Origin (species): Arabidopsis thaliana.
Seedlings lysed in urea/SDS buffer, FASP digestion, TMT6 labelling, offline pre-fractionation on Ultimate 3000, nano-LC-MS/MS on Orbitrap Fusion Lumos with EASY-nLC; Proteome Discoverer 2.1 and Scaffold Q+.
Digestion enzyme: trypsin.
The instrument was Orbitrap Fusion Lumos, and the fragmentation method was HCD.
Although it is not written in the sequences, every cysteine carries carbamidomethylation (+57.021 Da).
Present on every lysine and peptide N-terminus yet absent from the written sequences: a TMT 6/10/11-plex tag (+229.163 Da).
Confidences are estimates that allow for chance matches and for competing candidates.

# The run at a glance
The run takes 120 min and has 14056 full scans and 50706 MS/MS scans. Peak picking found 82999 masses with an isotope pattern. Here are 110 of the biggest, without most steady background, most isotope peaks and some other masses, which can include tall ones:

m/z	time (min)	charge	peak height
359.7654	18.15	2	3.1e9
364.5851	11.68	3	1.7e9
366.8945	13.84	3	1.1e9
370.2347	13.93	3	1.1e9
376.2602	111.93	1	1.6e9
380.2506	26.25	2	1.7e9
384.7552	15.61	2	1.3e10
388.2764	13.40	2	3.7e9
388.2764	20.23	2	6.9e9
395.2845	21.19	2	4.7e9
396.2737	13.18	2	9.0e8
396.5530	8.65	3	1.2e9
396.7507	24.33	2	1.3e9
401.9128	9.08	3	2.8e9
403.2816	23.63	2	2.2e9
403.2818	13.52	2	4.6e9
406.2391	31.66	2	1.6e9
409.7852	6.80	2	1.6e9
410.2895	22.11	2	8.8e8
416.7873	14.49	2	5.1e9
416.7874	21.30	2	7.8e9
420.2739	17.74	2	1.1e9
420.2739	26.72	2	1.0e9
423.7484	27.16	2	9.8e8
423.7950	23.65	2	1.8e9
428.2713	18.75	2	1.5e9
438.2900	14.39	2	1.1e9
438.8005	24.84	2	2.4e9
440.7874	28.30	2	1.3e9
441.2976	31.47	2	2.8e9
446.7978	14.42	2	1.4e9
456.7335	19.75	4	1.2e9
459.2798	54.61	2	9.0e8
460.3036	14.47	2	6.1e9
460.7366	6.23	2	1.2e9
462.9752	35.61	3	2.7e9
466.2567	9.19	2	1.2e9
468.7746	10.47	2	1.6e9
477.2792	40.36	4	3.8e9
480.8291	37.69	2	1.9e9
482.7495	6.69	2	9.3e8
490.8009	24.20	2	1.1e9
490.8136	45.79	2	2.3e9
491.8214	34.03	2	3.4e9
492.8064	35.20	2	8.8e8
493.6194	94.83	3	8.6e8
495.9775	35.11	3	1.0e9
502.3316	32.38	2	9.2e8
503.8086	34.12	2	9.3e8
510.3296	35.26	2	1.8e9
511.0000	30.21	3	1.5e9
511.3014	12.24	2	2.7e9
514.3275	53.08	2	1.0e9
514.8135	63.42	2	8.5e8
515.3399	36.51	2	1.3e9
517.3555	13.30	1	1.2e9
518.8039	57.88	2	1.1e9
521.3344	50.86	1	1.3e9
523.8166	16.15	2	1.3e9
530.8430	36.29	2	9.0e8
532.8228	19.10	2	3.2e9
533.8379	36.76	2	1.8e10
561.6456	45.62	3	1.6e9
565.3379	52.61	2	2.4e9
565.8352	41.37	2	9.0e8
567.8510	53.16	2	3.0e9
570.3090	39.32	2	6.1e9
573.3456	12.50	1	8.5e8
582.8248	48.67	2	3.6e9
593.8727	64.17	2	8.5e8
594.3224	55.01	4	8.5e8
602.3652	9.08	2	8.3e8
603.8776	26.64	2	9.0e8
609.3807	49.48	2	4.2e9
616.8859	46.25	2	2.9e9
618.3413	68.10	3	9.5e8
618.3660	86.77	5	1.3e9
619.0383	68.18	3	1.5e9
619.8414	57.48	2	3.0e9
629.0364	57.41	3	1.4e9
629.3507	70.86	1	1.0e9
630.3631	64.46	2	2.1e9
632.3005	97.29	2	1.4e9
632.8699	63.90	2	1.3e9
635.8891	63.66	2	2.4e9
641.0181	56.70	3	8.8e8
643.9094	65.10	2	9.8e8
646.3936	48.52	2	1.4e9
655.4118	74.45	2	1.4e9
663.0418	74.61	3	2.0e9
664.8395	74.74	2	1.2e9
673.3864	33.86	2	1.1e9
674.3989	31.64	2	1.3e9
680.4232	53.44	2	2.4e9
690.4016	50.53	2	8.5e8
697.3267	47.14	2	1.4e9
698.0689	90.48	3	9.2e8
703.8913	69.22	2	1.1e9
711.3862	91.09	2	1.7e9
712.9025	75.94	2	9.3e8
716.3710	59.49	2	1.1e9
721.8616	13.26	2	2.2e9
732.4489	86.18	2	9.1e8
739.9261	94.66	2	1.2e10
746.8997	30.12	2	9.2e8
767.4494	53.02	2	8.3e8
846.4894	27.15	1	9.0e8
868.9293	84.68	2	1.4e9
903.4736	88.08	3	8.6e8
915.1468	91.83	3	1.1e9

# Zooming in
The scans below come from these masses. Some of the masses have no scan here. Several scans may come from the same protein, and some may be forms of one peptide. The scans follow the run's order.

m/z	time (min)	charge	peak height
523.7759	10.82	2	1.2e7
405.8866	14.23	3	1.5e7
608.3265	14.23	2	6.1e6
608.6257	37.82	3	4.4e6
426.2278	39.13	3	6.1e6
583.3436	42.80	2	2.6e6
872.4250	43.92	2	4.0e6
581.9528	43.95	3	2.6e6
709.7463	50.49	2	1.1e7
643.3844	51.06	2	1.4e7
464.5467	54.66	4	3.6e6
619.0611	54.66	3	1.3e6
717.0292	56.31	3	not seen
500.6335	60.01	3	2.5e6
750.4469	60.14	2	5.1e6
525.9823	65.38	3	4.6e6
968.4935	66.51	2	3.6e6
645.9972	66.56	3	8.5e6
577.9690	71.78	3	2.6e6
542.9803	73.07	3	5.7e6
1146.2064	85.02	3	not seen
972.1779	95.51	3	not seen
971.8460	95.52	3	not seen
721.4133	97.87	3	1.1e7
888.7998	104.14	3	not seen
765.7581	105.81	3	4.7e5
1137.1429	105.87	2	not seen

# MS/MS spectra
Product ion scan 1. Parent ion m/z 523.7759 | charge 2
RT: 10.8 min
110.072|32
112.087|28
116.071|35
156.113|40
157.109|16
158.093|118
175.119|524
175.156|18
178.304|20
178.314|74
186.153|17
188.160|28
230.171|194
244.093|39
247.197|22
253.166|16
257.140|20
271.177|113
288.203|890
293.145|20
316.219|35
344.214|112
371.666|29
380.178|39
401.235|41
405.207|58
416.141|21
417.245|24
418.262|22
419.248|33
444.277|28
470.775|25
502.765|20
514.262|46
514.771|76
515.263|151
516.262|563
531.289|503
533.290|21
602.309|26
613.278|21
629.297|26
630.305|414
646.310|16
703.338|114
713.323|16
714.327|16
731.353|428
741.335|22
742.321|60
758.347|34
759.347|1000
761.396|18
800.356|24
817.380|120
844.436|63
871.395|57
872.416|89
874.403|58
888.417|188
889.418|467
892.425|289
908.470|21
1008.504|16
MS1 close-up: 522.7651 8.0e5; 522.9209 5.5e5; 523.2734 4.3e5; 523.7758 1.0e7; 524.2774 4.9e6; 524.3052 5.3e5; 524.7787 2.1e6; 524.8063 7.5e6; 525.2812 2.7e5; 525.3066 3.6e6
Assignments: y1 +R at 175.119, y2 +I at 288.203, y3 +E at 417.245, y4 +N at 531.289, y5 +D at 646.310, y6 +G at 703.338, b1 +N at 344.214, b2 +G at 401.235, b3 +D at 516.262, b4 +N at 630.305, b5 +E at 759.347, y1-H2O at 157.109, y1-NH3 at 158.093, y2-NH3 at 271.177, y4-NH3 at 514.262, y4-H2O²⁺ at 257.140, b4-NH3 at 613.278, b5-H2O at 741.335, b5-NH3 at 742.321, a1 at 316.219, a4 at 602.309, a5 at 731.353, precursor-H2O²⁺ at 514.771, precursor-NH3²⁺ at 515.263, int. NE at 244.093, int. GDNE at 416.141, imm R-NH3 at 112.087, whole tag at 230.171
Potential peptides:
1. NGDNEIR (prob. 99%)
From: Serine/arginine-rich SC35-like splicing factor SCL30 (SCL30, Q8L3X8)

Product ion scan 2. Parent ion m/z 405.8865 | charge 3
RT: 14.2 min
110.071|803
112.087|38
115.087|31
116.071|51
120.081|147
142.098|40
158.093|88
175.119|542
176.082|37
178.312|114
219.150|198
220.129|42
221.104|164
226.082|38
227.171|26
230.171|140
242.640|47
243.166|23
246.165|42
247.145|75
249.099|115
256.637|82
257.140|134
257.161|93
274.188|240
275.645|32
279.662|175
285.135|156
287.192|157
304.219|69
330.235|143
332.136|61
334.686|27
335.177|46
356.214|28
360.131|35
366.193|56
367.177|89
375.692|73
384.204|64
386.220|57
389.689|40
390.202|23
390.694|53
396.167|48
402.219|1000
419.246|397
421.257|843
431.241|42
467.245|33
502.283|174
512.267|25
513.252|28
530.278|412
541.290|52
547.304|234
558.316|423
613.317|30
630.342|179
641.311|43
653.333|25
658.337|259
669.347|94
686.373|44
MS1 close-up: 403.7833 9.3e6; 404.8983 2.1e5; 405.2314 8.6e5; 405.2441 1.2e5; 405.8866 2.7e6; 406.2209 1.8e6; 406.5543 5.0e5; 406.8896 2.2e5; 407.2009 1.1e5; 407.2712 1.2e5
Assignments: y1 +R at 175.119, y2 +V at 274.188, y3 +F at 421.257, y4 +H at 558.316, y4²⁺ at 279.662, y5 +Q at 686.373, b1 +G at 287.192, b2 +D at 402.219, b3 +Q at 530.278, b4 +Q at 658.337, y1-NH3 at 158.093, y2-NH3 at 257.161, y4-NH3 at 541.290, y5-NH3 at 669.347, y5-NH3²⁺ at 335.177, b3-H2O at 512.267, b3-NH3 at 513.252, b4-NH3 at 641.311, b5-NH3²⁺ at 389.689, a3 at 502.283, a4 at 630.342, int. FV-CO at 219.150, int. FV at 247.145, int. HF-CO at 257.140, int. HF at 285.135, int. HFV at 384.204, imm H at 110.071, imm R-NH3 at 112.087, imm F at 120.081, whole tag at 230.171
Potential peptides:
1. GDQQHFVR (prob. 99%)
From: Glucose-6-phosphate 1-dehydrogenase 5, cytoplasmic (G6PD5, Q9LK23) (or a close relative)

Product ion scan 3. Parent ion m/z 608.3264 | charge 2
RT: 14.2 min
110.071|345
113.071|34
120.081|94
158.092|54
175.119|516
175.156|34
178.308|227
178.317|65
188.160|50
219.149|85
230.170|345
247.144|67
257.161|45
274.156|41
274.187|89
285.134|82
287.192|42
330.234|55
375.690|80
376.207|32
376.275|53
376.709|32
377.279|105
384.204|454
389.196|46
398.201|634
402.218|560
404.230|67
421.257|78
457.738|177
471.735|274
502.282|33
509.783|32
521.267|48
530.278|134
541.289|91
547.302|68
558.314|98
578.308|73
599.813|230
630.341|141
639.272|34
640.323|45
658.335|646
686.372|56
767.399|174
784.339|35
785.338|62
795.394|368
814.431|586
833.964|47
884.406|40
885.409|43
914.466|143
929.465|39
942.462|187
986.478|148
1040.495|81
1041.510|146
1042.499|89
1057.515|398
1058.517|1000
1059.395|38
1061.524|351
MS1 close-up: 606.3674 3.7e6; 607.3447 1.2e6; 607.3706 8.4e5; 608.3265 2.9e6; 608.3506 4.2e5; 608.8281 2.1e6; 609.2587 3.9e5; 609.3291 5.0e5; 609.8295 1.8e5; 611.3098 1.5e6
The same neutral mass as scan 2, at another charge and at about the same time. Shared peaks include that scan's b2, b3, b4, y1, y2, y3, y4 and y5.
Assignments: y1 +R at 175.119, y2 +V at 274.187, y3 +F at 421.257, y4 +H at 558.314, y5 +Q at 686.372, y6 +Q at 814.431, y7 +D at 929.465, b1 +G at 287.192, b2 +D at 402.218, b3 +Q at 530.278, b4 +Q at 658.335, b5 +H at 795.394, b5²⁺ at 398.201, b6 +F at 942.462, b6²⁺ at 471.735, b7²⁺ +V at 521.267, y1-NH3 at 158.092, y2-NH3 at 257.161, y3-NH3 at 404.230, y4-NH3 at 541.289, b2-H2O at 384.204, b4-H2O at 640.323, b5-H2O²⁺ at 389.196, a3 at 502.282, a4 at 630.341, a5 at 767.399, a6 at 914.466, precursor-NH3²⁺ at 599.813, int. FV-CO at 219.149, int. FV at 247.144, int. HF at 285.134, imm H at 110.071, imm F at 120.081, whole tag at 230.170
Potential peptides:
1. GDQQHFVR (prob. 99%)
From: Glucose-6-phosphate 1-dehydrogenase 5, cytoplasmic (G6PD5, Q9LK23) (or a close relative)

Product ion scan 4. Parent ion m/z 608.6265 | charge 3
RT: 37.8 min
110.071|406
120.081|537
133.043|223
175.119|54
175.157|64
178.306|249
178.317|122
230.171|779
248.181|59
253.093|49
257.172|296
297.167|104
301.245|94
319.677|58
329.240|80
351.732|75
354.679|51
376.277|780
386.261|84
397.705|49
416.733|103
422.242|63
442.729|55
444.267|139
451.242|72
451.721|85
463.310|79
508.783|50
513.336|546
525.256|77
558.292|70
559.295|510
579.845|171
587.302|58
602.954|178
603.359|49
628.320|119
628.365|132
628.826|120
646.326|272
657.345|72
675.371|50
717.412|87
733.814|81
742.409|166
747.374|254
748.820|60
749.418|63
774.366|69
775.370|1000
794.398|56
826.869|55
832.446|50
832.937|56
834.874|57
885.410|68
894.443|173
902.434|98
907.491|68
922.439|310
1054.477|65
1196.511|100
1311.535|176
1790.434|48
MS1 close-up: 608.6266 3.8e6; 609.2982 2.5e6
Assignments: y1 +K at 376.277, y2 +H at 513.336, y2²⁺ at 257.172, y3 +D at 628.365, y4 +N at 742.409, y5 +C at 902.434, y5²⁺ at 451.721, y6²⁺ +F at 525.256, b1 +V at 329.240, b2 +D at 444.267, b3 +D at 559.295, b4 +S at 646.326, b5 +E at 775.370, b6 +F at 922.439, b8 +CN at 1196.511, b9 +D at 1311.535, y5-NH3 at 885.410, b4-H2O at 628.320, a1 at 301.245, a5 at 747.374, a6 at 894.443, precursor-NH3³⁺ at 602.954, int. DH at 253.093, imm H at 110.071, imm F at 120.081, imm C(cam) at 133.043, whole tag at 230.171
Potential peptides:
1. VDDSEFCNDHK (prob. 99%)
From: 18S pre-ribosomal assembly protein gar2-like protein (C24_LOCUS7296, A0A5S9WX87)

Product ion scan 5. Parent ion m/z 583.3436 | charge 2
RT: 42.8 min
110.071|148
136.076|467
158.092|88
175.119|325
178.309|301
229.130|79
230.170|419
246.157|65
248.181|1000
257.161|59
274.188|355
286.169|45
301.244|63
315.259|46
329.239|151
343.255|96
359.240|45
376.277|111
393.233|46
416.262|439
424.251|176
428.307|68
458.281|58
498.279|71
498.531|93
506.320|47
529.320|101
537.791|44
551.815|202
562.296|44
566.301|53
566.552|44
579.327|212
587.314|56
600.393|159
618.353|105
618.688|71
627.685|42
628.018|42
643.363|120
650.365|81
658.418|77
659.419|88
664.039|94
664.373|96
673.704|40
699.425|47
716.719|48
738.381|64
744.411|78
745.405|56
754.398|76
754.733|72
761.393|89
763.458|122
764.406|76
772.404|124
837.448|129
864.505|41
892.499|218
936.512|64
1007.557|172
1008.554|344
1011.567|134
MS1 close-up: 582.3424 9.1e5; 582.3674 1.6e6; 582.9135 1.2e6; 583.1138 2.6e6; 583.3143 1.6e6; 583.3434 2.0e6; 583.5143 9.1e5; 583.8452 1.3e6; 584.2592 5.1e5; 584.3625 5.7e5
Assignments: y1 +R at 175.119, y2 +V at 274.188, y6 at 738.381, y7 +V at 837.448, b1 +V at 329.239, b2 +V at 428.307, b4 +TA at 600.393, b5 +Y at 763.458, b6 +E at 892.499, y1-NH3 at 158.092, y2-NH3 at 257.161, a1 at 301.244, a6 at 864.505, imm Y at 136.076, whole tag at 230.170
Potential peptides:
1. VVTAYEVR (prob. 99%)
From: Protein CDC73 homolog (CDC73, Q9LJ87)

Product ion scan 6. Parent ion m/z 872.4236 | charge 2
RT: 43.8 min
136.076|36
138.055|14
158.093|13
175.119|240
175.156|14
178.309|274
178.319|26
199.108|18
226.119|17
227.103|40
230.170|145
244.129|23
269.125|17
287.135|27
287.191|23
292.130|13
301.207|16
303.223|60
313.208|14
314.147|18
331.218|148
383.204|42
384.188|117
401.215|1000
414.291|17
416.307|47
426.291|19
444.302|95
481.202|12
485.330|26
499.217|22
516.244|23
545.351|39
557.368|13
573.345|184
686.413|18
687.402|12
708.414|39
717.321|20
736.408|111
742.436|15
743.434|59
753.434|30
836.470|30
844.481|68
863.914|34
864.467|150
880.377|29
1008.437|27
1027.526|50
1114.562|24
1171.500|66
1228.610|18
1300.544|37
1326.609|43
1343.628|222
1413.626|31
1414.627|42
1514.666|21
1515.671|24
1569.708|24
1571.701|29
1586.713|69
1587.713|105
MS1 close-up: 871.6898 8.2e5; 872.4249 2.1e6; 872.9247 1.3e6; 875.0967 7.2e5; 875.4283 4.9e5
Assignments: y1 +R at 175.119, y3 +PE at 401.215, y4 +D at 516.244, y6 +SN at 717.321, y7 +Y at 880.377, y8 +Q at 1008.437, y9 +Y at 1171.500, y10 +E at 1300.544, y11 +I at 1413.626, b1 +T at 331.218, b2 +I at 444.302, b3 +E at 573.345, b4 +Y at 736.408, b5 +Q at 864.467, b6 +Y at 1027.526, b7 +S at 1114.562, b8 +N at 1228.610, b9 +D at 1343.628, y1-NH3 at 158.093, y2-NH3 at 287.135, y3-H2O at 383.204, y3-NH3 at 384.188, y4-NH3 at 499.217, b2-H2O at 426.291, b9-NH3 at 1326.609, a1 at 303.223, a2 at 416.307, a3 at 545.351, a4 at 708.414, a5 at 836.470, precursor-NH3²⁺ at 863.914, int. PE-CO at 199.108, int. PE at 227.103, int. YQ at 292.130, imm Y at 136.076, whole tag at 230.170, y11 M+1 at 1414.627
Potential peptides:
1. TIEYQYSNDPER (prob. 99%)
From: MLO-like protein 2 (MLO2, Q9SXB6)

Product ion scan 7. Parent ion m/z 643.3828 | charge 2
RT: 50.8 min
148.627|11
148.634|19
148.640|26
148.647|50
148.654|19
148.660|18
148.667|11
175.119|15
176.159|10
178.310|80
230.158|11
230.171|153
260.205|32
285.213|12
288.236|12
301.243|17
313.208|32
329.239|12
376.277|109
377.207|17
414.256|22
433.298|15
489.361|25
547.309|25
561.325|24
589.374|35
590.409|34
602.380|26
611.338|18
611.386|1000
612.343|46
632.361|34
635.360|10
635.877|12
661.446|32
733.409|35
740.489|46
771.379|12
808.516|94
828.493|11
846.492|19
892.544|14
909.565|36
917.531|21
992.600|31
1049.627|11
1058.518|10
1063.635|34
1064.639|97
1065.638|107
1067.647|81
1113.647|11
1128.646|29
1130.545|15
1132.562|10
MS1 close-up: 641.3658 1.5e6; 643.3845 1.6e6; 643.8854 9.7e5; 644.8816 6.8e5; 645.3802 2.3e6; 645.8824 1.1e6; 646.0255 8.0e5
Assignments: y1 +K at 376.277, y2 +I at 489.361, y3 +T at 590.409, y4 +A at 661.446, y5 +F at 808.516, y6 +T at 909.565, b1 +M[Oxidation] at 377.207, y6-NH3 at 892.544, b2-CH4SO at 414.256, b3-CH4SO at 561.325, b4-CH4SO at 632.361, b5-CH4SO at 733.409, b6-CH4SO at 846.492, precursor-CH4SO²⁺ at 611.386, whole tag at 230.171
Potential peptides:
1. M[Oxidation]TFATIK (prob. 90%)
From: Serine carboxypeptidase-like 8 (SCPL8, Q8RUW5) (or a close relative)

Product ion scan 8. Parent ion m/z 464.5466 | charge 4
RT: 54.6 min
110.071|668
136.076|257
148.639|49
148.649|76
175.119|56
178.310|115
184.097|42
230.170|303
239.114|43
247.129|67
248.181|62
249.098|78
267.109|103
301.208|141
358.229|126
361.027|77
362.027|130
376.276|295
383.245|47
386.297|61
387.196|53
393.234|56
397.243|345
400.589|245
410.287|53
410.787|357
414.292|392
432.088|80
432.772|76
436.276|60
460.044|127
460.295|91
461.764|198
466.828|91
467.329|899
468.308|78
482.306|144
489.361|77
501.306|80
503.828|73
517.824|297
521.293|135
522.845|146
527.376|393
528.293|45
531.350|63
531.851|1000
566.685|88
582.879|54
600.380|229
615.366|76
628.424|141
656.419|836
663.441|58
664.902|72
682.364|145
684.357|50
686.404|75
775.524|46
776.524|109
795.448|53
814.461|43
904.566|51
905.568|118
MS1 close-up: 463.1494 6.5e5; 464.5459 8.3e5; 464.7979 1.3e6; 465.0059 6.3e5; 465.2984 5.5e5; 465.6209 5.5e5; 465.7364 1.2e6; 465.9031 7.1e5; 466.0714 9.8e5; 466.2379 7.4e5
Assignments: y1 +K at 376.276, y3²⁺ +SK at 410.787, y4²⁺ +I at 467.329, y5²⁺ +E at 531.851, y6²⁺ +H at 600.380, y6³⁺ at 400.589, y7²⁺ +E at 664.902, b1 +A at 301.208, b2 +I at 414.292, b3 +L at 527.376, b4 +E at 656.419, b5²⁺ +H at 397.243, b6²⁺ +E at 461.764, y5-H2O²⁺ at 522.845, a2 at 386.297, a4 at 628.424, precursor-H2O⁴⁺ at 460.044, precursor-NH3⁴⁺ at 460.295, int. EH-CO at 239.114, int. EH-H2O at 249.098, int. EH at 267.109, imm H at 110.071, whole tag at 230.170
Potential peptides:
1. AILEHEISKK (prob. 99%)
From: Glucose-6-phosphate 1-dehydrogenase 5, cytoplasmic (G6PD5, Q9LK23)

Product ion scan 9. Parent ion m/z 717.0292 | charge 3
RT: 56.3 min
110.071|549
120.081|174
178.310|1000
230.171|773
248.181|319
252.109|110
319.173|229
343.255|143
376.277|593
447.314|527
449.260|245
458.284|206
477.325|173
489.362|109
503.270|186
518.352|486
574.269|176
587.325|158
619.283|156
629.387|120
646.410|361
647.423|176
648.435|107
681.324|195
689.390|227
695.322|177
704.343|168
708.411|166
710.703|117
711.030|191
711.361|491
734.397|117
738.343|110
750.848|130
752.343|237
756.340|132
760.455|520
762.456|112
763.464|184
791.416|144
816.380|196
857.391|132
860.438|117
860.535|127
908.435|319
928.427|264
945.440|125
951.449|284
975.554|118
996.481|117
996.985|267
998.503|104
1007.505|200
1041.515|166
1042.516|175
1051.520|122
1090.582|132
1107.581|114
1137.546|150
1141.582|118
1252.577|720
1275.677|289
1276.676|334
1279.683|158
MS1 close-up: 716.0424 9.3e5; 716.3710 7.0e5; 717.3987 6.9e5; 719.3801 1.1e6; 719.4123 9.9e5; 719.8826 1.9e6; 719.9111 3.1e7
Assignments: y1 +K at 376.277, y2 +A at 447.314, y3 +A at 518.352, y4 +Q at 646.410, y5 +N at 760.455, y6²⁺ +H at 449.260, b1 +L at 343.255, b2 +D at 458.284, b3 +E at 587.325, b4 +F at 734.397, b5 +G at 791.416, b6 +C at 951.449, b8 +VS at 1137.546, b9 +D at 1252.577, b10²⁺ +H at 695.322, b11²⁺ +N at 752.343, b12²⁺ +Q at 816.380, y4-NH3 at 629.387, precursor-H2O³⁺ at 711.030, precursor-NH3³⁺ at 711.361, int. HN at 252.109, imm H at 110.071, imm F at 120.081, whole tag at 230.171
Potential peptides:
1. LDEFGCVSDHNQAAK (prob. 99%)
From: GDSL esterase/lipase At3g05180 (At3g05180, Q9MAA1)
Looks chimeric with: NDDLEELK, 2+, precursor 717.40. Ions: y2 at 489.362, b3 at 574.269, y5 at 860.535, b6 at 945.440, y6 at 975.554, y7 at 1090.582

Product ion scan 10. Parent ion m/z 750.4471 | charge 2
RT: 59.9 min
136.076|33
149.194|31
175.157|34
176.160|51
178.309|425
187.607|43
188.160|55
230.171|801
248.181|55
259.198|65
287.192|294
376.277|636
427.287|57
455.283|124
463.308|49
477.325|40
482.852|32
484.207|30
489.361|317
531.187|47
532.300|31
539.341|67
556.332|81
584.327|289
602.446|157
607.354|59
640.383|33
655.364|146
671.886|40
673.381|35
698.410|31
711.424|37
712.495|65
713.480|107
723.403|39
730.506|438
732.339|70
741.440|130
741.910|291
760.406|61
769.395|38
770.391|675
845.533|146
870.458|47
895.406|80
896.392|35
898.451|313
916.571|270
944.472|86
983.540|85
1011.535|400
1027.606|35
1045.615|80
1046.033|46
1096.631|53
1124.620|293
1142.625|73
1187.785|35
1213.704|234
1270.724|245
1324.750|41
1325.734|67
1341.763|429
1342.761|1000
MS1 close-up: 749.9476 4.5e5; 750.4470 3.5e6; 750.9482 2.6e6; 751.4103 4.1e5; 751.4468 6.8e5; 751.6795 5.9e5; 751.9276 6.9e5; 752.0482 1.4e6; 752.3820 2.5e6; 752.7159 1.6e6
Assignments: y1 +K at 376.277, y2 +L at 489.361, y3 +L at 602.446, y4 +Q at 730.506, y5 +D at 845.533, y6 +A at 916.571, y7 +E at 1045.615, y9 +PA at 1213.704, y9²⁺ at 607.354, b1 +G at 287.192, b3 +PA at 455.283, b4 +E at 584.327, b5 +A at 655.364, b6 +D at 770.391, b7 +Q at 898.451, b8 +L at 1011.535, b9 +L at 1124.620, y4-H2O at 712.495, y4-NH3 at 713.480, y7-H2O at 1027.606, a1 at 259.198, a3 at 427.287, a4 at 556.332, a7 at 870.458, a8 at 983.540, a9 at 1096.631, precursor-H2O²⁺ at 741.440, int. PAEAD at 484.207, whole tag at 230.171
Potential peptides:
1. GPAEADQLLK (prob. 99%)
From: Glucose-6-phosphate 1-dehydrogenase 5, cytoplasmic (G6PD5, Q9LK23)

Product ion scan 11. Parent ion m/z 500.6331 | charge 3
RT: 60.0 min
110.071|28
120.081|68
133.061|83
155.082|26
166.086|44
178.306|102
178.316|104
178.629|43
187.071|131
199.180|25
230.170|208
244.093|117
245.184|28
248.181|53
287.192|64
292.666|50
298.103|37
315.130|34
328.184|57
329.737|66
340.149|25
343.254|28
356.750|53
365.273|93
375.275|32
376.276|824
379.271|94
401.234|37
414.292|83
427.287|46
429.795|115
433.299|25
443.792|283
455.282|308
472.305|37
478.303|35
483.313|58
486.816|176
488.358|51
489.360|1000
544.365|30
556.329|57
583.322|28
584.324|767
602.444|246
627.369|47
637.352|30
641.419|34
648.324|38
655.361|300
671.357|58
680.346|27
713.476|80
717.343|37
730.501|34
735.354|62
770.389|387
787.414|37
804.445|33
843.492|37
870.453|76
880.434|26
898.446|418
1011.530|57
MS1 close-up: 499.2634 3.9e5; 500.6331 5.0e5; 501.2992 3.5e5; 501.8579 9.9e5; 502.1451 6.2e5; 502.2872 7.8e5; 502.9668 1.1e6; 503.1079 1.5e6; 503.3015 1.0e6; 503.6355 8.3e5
The same neutral mass as scan 10, in a different charge state and at about the same time. Recurring here: that scan's b5, b6, b7, b8, y1, y2, y3 and y4.
Assignments: y1 +K at 376.276, y2 +L at 489.360, y2²⁺ at 245.184, y3 +L at 602.444, y4 +Q at 730.501, b1 +G at 287.192, b3 +PA at 455.282, b4 +E at 584.324, b5 +A at 655.361, b6 +D at 770.389, b7 +Q at 898.446, b8 +L at 1011.530, y4-NH3 at 713.476, b5-H2O at 637.352, b7-H2O at 880.434, a3 at 427.287, a4 at 556.329, a5 at 627.369, a7 at 870.453, int. AD at 187.071, int. DQ at 244.093, int. ADQ at 315.130, whole tag at 230.170
Potential peptides:
1. GPAEADQLLK (prob. 99%)
From: Glucose-6-phosphate 1-dehydrogenase 5, cytoplasmic (G6PD5, Q9LK23)

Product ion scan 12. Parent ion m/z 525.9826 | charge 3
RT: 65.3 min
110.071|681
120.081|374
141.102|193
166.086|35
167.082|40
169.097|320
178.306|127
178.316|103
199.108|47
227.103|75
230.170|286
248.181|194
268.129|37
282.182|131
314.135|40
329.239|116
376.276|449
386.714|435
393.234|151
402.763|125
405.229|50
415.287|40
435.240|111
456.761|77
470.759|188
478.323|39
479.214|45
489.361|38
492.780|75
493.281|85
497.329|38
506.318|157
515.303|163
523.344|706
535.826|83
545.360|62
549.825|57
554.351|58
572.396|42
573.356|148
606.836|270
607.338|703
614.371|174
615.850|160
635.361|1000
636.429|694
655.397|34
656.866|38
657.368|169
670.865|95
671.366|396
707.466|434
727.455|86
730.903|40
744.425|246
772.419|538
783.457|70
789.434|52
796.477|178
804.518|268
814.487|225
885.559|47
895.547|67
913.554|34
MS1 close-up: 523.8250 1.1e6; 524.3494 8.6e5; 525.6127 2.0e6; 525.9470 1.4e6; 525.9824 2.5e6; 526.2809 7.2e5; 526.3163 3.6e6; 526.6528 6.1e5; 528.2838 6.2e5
Assignments: y1 +K at 376.276, y2 +F at 523.344, y3 +L at 636.429, y4 +A at 707.466, y5 +P at 804.518, y5²⁺ at 402.763, b1 +Y at 393.234, b2 +I at 506.318, b3 +E at 635.361, b4 +H at 772.419, b4²⁺ at 386.714, b5²⁺ +P at 435.240, b6²⁺ +A at 470.759, a2 at 478.323, a4 at 744.425, int. PA-CO at 141.102, int. PA at 169.097, int. PAL at 282.182, imm H at 110.071, imm F at 120.081, whole tag at 230.170
Potential peptides:
1. YIEHPALFK (prob. 99%)
From: Uncharacterized protein T5M16.14 (T5M16.14, Q9CAQ1)

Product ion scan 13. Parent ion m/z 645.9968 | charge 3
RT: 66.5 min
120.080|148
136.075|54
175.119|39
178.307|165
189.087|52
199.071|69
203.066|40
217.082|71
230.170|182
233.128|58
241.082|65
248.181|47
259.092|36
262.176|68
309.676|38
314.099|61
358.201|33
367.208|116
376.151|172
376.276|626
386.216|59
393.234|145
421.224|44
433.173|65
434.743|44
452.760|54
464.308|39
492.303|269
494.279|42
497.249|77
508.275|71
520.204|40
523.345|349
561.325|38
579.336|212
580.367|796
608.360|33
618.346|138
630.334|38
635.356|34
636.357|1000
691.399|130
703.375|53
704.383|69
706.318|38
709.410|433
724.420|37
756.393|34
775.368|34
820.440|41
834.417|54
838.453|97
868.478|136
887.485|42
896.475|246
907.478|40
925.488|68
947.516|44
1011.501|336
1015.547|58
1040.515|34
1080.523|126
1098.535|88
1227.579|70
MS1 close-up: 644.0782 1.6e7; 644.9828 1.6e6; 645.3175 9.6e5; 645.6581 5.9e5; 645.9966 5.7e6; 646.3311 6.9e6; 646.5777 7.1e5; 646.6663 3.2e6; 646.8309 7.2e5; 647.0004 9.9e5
Assignments: y1 +K at 376.276, y2 +F at 523.345, y2²⁺ at 262.176, y3 +G at 580.367, y4 +E at 709.410, y5 +E at 838.453, y6 +S at 925.488, y7 +D at 1040.515, b1 +Y at 393.234, b2 +V at 492.303, b3 +S at 579.336, b4 +G at 636.357, b6 +PY at 896.475, b7 +D at 1011.501, b8 +S at 1098.535, b9 +E at 1227.579, y4-H2O at 691.399, y5-H2O at 820.440, y6-H2O at 907.478, b3-H2O at 561.325, b4-H2O at 618.346, b8-H2O at 1080.523, a2 at 464.308, a4 at 608.360, a6 at 868.478, int. SE-CO at 189.087, int. SE-H2O at 199.071, int. DS at 203.066, int. SE at 217.082, int. EE-H2O at 241.082, int. EE at 259.092, int. PYD at 376.151, int. GPYD at 433.173, imm F at 120.080, imm Y at 136.075, whole tag at 230.170
Potential peptides:
1. YVSGPYDSEEGFK (prob. 99%)
From: Glucose-6-phosphate 1-dehydrogenase 5, cytoplasmic (G6PD5, Q9LK23)

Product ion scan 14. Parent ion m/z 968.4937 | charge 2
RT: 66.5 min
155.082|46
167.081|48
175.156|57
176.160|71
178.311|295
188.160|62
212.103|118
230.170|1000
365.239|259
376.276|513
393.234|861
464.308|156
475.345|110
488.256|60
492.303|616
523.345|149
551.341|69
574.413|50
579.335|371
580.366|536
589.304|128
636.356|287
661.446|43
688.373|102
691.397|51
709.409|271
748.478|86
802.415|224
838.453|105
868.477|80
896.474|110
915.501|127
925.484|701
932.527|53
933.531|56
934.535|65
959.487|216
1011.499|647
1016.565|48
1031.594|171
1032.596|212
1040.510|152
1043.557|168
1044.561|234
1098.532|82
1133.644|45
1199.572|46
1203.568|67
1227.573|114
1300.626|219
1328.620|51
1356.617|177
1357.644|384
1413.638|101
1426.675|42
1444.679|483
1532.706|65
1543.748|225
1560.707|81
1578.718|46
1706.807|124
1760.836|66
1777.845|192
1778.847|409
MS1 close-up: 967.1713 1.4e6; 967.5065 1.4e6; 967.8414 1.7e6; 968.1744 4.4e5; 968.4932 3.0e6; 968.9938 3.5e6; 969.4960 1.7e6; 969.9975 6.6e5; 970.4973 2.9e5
The same neutral mass as scan 13, at another charge and at about the same time. The peaks in common include that scan's b9, y1, y2, y3, y4, y5, y6 and y7.
Assignments: y1 +K at 376.276, y2 +F at 523.345, y3 +G at 580.366, y4 +E at 709.409, y5 +E at 838.453, y6 +S at 925.484, y7 +D at 1040.510, y8 +Y at 1203.568, y9 +P at 1300.626, y10 +G at 1357.644, y11 +S at 1444.679, y12 +V at 1543.748, b1 +Y at 393.234, b2 +V at 492.303, b3 +S at 579.335, b4 +G at 636.356, b6 +PY at 896.474, b7 +D at 1011.499, b8 +S at 1098.532, b9 +E at 1227.573, b10 +E at 1356.617, b11 +G at 1413.638, b12 +F at 1560.707, y4-H2O at 691.397, y11-H2O at 1426.675, a1 at 365.239, a2 at 464.308, a3 at 551.341, a6 at 868.477, a9 at 1199.572, a10 at 1328.620, a12 at 1532.706, precursor-H2O²⁺ at 959.487, int. GP at 155.082, whole tag at 230.170
Potential peptides:
1. YVSGPYDSEEGFK (prob. 99%)
From: Glucose-6-phosphate 1-dehydrogenase 5, cytoplasmic (G6PD5, Q9LK23)
Looks chimeric with: EETVNLQPNPSVDDTPGESSVVK, 3+, precursor 967.17. Ions: y2 at 475.345, b2 at 488.256, y3 at 574.413, b3 at 589.304, y4 at 661.446, b4 at 688.373, y5 at 748.478, b5 at 802.415, b6 at 915.501, y7 at 934.535, y8 at 1031.594, b7 at 1043.557

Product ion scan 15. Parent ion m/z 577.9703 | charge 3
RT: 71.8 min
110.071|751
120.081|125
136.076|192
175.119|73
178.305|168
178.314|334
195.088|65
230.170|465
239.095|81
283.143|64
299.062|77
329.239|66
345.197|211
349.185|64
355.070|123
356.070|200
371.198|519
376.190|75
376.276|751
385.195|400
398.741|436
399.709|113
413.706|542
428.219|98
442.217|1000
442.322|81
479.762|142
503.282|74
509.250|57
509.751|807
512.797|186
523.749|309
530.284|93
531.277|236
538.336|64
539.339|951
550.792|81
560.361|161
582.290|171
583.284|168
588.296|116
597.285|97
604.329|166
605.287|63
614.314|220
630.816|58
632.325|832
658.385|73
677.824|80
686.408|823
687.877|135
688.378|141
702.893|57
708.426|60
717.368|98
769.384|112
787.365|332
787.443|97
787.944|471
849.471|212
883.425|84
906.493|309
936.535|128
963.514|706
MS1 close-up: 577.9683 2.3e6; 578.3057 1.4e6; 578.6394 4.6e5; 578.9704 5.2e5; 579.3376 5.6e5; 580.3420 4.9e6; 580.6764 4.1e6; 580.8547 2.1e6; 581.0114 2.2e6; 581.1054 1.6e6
Assignments: y1 +K at 376.276, y2 +Y at 539.339, y3 +F at 686.408, y4 +Y at 849.471, y5 +G at 906.493, y6 +G at 963.514, y7²⁺ +H at 550.792, b1 +D at 345.197, b2 +W at 531.277, b3 +T at 632.325, b4 +H at 769.384, b4²⁺ at 385.195, b5²⁺ +G at 413.706, b6 +G at 883.425, b6²⁺ at 442.217, b7²⁺ +Y at 523.749, b8²⁺ +F at 597.285, b3-H2O at 614.314, b4-H2O²⁺ at 376.190, a2 at 503.282, a3 at 604.329, int. HG at 195.088, imm H at 110.071, imm F at 120.081, imm Y at 136.076, whole tag at 230.170
Potential peptides:
1. DWTHGGYFYK (prob. 99%)
From: Small ribosomal subunit protein mS29 (At1g16870, A0A654EAI6)

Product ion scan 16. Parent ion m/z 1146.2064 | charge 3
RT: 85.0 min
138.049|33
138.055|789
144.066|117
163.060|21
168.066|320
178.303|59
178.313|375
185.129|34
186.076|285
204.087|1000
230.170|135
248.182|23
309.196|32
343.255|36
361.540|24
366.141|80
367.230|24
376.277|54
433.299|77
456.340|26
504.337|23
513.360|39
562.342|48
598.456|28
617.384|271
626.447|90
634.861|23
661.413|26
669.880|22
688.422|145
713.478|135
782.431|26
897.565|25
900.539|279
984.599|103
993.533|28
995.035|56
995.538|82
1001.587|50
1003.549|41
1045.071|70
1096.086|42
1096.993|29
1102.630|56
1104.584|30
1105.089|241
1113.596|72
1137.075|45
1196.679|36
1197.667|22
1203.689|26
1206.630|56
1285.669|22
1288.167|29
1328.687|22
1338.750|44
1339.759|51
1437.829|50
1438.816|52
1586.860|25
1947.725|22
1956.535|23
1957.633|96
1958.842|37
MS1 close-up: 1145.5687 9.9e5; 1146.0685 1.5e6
Assignments: none
Potential peptides: none found

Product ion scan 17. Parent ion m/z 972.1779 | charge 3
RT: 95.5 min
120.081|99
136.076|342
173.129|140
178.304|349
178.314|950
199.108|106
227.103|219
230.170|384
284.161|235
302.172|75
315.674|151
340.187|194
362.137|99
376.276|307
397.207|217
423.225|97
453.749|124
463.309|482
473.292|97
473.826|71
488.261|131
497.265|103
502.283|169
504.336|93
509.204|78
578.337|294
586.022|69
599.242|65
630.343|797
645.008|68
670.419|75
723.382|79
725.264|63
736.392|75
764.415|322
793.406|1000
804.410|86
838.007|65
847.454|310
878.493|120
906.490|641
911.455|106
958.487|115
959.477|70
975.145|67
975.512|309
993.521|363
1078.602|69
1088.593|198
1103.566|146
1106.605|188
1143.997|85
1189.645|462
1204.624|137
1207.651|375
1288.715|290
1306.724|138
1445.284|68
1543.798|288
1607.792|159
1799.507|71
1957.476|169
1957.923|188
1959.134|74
Assignments: y1 +K at 376.276, y2 +S at 463.309, y3 +D at 578.337, y4 +W at 764.415, y5 +M[Oxidation] at 911.455, y11 at 1607.792, b3 +GSQ at 502.283, b4 +Q at 630.343, b5 +Y at 793.406, b6 +I at 906.490, b7 +S at 993.521, b8 +L at 1106.605, b9 +T at 1207.651, b10 +V at 1306.724, y5-CH4SO at 847.454, y7-CH4SO at 1103.566, y8-CH4SO at 1204.624, y11-CH4SO at 1543.798, b7-H2O at 975.512, b8-H2O at 1088.593, b9-H2O at 1189.645, b10-H2O at 1288.715, a6 at 878.493, int. PE-CO at 199.108, int. PE at 227.103, int. SLT-H2O at 284.161, int. SLT at 302.172, int. PEL at 340.187, imm Y at 136.076, whole tag at 230.170
Potential peptides:
1. GSQQYISLTVPELTQQM[Oxidation]WDSK with an M+1 precursor (prob. 99%)
From: Tubulin beta-5 chain (TUBB5, P29513)

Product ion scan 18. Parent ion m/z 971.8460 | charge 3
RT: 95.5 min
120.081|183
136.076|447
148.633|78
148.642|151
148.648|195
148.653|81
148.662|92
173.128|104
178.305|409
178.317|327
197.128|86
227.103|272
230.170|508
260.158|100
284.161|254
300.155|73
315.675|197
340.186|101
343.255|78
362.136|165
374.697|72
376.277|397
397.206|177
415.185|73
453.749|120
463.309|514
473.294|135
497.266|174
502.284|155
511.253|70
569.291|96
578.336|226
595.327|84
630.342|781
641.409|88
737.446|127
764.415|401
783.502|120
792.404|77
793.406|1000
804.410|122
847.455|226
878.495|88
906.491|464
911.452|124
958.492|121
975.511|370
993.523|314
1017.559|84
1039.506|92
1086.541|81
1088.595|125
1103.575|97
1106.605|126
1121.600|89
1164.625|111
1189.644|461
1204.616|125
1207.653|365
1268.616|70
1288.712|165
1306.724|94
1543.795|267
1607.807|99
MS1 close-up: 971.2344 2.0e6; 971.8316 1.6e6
Assignments: y1 +K at 376.277, y2 +S at 463.309, y3 +D at 578.336, y4 +W at 764.415, y5 +M[Oxidation] at 911.452, y6 +Q at 1039.506, y8 +TQ at 1268.616, y11 +PEL at 1607.807, y11²⁺ at 804.410, b3 +GSQ at 502.284, b4 +Q at 630.342, b5 +Y at 793.406, b6 +I at 906.491, b7 +S at 993.523, b8 +L at 1106.605, b9 +T at 1207.653, b10 +V at 1306.724, y5-CH4SO at 847.455, y6-H2O²⁺ at 511.253, y7-CH4SO at 1103.575, y8-CH4SO at 1204.616, y11-CH4SO at 1543.795, b7-H2O at 975.511, b8-H2O at 1088.595, b9-H2O at 1189.644, b10-H2O at 1288.712, a6 at 878.495, int. VP at 197.128, int. PE at 227.103, int. PEL at 340.186, int. PELTQ at 569.291, imm Y at 136.076, whole tag at 230.170
Potential peptides:
1. GSQQYISLTVPELTQQM[Oxidation]WDSK (prob. 99%)
From: Tubulin beta-5 chain (TUBB5, P29513)

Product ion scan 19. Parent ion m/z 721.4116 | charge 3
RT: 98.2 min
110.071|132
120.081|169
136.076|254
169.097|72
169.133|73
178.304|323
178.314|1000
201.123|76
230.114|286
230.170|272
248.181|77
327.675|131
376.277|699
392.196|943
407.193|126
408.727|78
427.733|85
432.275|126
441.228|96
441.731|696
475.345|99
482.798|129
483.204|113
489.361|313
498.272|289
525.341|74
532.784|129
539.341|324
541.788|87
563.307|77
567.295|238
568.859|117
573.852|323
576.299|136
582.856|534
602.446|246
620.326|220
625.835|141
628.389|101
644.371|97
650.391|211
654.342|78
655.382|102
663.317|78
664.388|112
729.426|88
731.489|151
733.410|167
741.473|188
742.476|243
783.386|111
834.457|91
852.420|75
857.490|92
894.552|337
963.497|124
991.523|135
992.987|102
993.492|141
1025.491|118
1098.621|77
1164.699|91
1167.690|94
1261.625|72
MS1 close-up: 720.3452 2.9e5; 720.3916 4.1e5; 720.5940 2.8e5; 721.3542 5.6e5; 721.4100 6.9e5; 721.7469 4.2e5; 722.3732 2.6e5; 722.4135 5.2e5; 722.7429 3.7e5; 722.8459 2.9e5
Assignments: y1 +K at 376.277, y2 +L at 489.361, y3 +L at 602.446, y4 +E at 731.489, y5 +Y at 894.552, y8 +SSV at 1167.690, b4 at 654.342, b4²⁺ at 327.675, b5 +E at 783.386, b5²⁺ at 392.196, b6²⁺ +V at 441.731, b7²⁺ +I at 498.272, b8²⁺ +S at 541.788, b8-H2O²⁺ at 532.784, b9-H2O²⁺ at 576.299, b10-H2O²⁺ at 625.835, imm H at 110.071, imm Y at 136.076, whole tag at 230.170
Potential peptides:
1. EGTHEVISSVYELLK (prob. 99%)
From: GTP-binding protein OBGC, chloroplastic (OBGL, Q8L7L0)

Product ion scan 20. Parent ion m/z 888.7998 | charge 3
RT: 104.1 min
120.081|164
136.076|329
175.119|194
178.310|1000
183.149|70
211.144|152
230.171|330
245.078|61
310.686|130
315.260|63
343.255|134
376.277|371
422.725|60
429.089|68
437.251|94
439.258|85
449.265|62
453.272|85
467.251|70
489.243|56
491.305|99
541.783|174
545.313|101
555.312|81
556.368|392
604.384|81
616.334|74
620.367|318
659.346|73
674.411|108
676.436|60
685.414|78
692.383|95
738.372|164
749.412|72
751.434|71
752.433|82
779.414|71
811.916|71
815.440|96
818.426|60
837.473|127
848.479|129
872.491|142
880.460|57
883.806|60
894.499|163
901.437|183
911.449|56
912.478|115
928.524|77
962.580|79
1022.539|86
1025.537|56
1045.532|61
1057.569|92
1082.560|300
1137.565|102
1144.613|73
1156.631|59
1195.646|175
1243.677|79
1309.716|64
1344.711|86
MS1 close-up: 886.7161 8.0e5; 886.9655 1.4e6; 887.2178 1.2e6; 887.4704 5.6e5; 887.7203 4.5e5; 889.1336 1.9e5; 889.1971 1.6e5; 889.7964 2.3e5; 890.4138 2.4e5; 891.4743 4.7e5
Assignments: y1 +K at 376.277, y3 +PM[Oxidation] at 620.367, y3²⁺ at 310.686, y4 +E at 749.412, y5 +Y at 912.478, b1 +I at 343.255, b4 +PYA at 674.411, b5 +Y at 837.473, b6 +G at 894.499, b7 +M at 1025.537, b8 +G at 1082.560, b9 +L at 1195.646, y3-CH4SO at 556.368, y4-CH4SO at 685.414, y5-CH4SO at 848.479, y7-NH3 at 1137.565, y12-NH3²⁺ at 811.916, a1 at 315.260, imm Y at 136.076, whole tag at 230.171
Potential peptides:
1. IPYAYGMGLISDEIYEPM[Oxidation]K (prob. 99%)
From: Serine carboxypeptidase-like 8 (SCPL8, Q8RUW5)

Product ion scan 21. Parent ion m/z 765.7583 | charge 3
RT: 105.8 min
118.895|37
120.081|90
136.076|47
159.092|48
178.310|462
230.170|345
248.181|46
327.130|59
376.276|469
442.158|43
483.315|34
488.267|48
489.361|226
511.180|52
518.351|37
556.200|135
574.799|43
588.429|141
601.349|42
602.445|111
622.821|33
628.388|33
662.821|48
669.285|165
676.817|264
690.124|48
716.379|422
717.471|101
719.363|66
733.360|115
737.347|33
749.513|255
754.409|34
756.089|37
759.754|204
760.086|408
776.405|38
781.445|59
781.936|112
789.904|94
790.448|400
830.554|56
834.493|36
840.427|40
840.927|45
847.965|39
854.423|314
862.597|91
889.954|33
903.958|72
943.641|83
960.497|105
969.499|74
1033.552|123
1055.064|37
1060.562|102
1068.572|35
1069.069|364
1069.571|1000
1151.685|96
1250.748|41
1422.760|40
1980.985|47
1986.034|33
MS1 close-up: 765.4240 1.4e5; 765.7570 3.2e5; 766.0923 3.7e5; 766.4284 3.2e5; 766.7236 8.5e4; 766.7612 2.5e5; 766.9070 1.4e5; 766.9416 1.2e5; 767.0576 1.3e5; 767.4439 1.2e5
Assignments: y1 +K at 376.276, y2 +L at 489.361, y3 +V at 588.429, y4 +E at 717.471, y5 +L at 830.554, y6 +L at 943.641, y8 +GE[Cation:Na] at 1151.685, y9 +V at 1250.748, y12²⁺ +QNS at 790.448, y13²⁺ +D at 847.965, b3 +GNS at 488.267, b4 +L at 601.349, b5 +D at 716.379, y12-H2O²⁺ at 781.445, y12-NH3²⁺ at 781.936, precursor-H2O³⁺ at 759.754, precursor-NH3³⁺ at 760.086, whole tag at 230.170
Potential peptides:
1. GNSLDQNSVGELLEVLK with a sodium ion in place of a proton (+21.982 Da); the site is not settled (prob. 90%)
From: Uncharacterized protein T5M16.14 (T5M16.14, Q9CAQ1)

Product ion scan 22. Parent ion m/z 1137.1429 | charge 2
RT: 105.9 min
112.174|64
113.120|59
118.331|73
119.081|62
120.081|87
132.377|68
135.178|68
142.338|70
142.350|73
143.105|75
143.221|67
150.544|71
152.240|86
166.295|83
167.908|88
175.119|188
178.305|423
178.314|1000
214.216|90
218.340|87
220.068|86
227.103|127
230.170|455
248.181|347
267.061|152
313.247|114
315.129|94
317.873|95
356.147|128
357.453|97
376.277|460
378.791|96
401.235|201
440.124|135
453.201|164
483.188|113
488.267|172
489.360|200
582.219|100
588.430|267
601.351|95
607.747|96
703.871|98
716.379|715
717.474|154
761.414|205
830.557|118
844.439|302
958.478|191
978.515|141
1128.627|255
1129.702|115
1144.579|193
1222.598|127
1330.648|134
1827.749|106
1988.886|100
Relative to scan 21, the neutral mass is about 21.98 Da lighter. Recurring here: that scan's b3, b4, b5, y1, y2, y3, y4 and y5. Shifted by that mass: that scan's y8 to 1129.702.
Assignments: y1 +K at 376.277, y2 +L at 489.360, y3 +V at 588.430, y4 +E at 717.474, y5 +L at 830.557, y8 +GEL at 1129.702, b2 +GN at 401.235, b3 +S at 488.267, b4 +L at 601.351, b5 +D at 716.379, b6 +Q at 844.439, b7 +N at 958.478, b9 +SV at 1144.579, b11 +GE at 1330.648, precursor-NH3²⁺ at 1128.627, whole tag at 230.170
Potential peptides:
1. GNSLDQNSVGELLEVLK (prob. 99%)
From: Uncharacterized protein T5M16.14 (T5M16.14, Q9CAQ1)

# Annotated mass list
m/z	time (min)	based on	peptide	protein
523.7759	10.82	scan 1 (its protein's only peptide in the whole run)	NGDNEIR	SCL30 (rests on one peptide)
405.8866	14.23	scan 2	GDQQHFVR	G6PD5 (or a close relative)
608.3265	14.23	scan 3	GDQQHFVR	G6PD5 (or a close relative)
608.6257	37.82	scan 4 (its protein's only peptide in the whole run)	VDDSEFCNDHK	18S pre-ribosomal assembly protein gar2-like protein (A0A5S9WX87) (rests on one peptide)
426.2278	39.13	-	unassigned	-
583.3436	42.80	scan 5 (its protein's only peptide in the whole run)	VVTAYEVR	CDC73 (rests on one peptide)
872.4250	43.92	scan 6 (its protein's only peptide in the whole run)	TIEYQYSNDPER	MLO2 (rests on one peptide)
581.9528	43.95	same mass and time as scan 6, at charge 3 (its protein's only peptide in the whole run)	TIEYQYSNDPER	MLO2 (rests on one peptide)
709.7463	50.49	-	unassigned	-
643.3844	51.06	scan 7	M[Oxidation]TFATIK	SCPL8 (or a close relative)
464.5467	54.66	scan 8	AILEHEISKK	G6PD5
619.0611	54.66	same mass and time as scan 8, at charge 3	AILEHEISKK	G6PD5
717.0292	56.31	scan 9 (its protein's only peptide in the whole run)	LDEFGCVSDHNQAAK	At3g05180 (rests on one peptide)
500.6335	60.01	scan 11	GPAEADQLLK	G6PD5
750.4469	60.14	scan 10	GPAEADQLLK	G6PD5
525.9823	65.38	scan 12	YIEHPALFK	T5M16.14
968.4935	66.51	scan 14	YVSGPYDSEEGFK	G6PD5
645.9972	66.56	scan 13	YVSGPYDSEEGFK	G6PD5
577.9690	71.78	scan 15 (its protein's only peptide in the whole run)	DWTHGGYFYK	Small ribosomal subunit protein mS29 (A0A654EAI6) (rests on one peptide)
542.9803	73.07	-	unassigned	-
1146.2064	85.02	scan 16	unassigned	-
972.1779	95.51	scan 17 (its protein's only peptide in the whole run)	GSQQYISLTVPELTQQM[Oxidation]WDSK with an M+1 precursor	TUBB5 (rests on one peptide)
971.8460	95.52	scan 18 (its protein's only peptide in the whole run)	GSQQYISLTVPELTQQM[Oxidation]WDSK	TUBB5 (rests on one peptide)
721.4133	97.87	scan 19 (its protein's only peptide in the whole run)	EGTHEVISSVYELLK	OBGL (rests on one peptide)
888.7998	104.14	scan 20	IPYAYGMGLISDEIYEPM[Oxidation]K	SCPL8
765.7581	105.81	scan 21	GNSLDQNSVGELLEVLK, carrying a sodium ion in place of a proton (+21.982 Da) at an undetermined site	T5M16.14
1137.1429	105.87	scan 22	GNSLDQNSVGELLEVLK	T5M16.14

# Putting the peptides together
- Scans 2, 3, 8, 10, 11, 13 and 14: 4 peptides of Glucose-6-phosphate 1-dehydrogenase 5, cytoplasmic (G6PD5, Q9LK23). These scans cover residues 111-123, 128-137, 449-456 and 490-499 of its 516 residues. 1 of the peptides could also come from a close relative.
- Scans 7 and 20: 2 peptides of Serine carboxypeptidase-like 8 (SCPL8, Q8RUW5). These scans cover residues 220-238 and 401-407 of its 433 residues. 1 of the peptides could also come from a close relative.
- Scans 12, 21 and 22: 2 peptides of Uncharacterized protein T5M16.14 (T5M16.14, Q9CAQ1). These scans cover residues 311-327 and 683-691 of its 883 residues.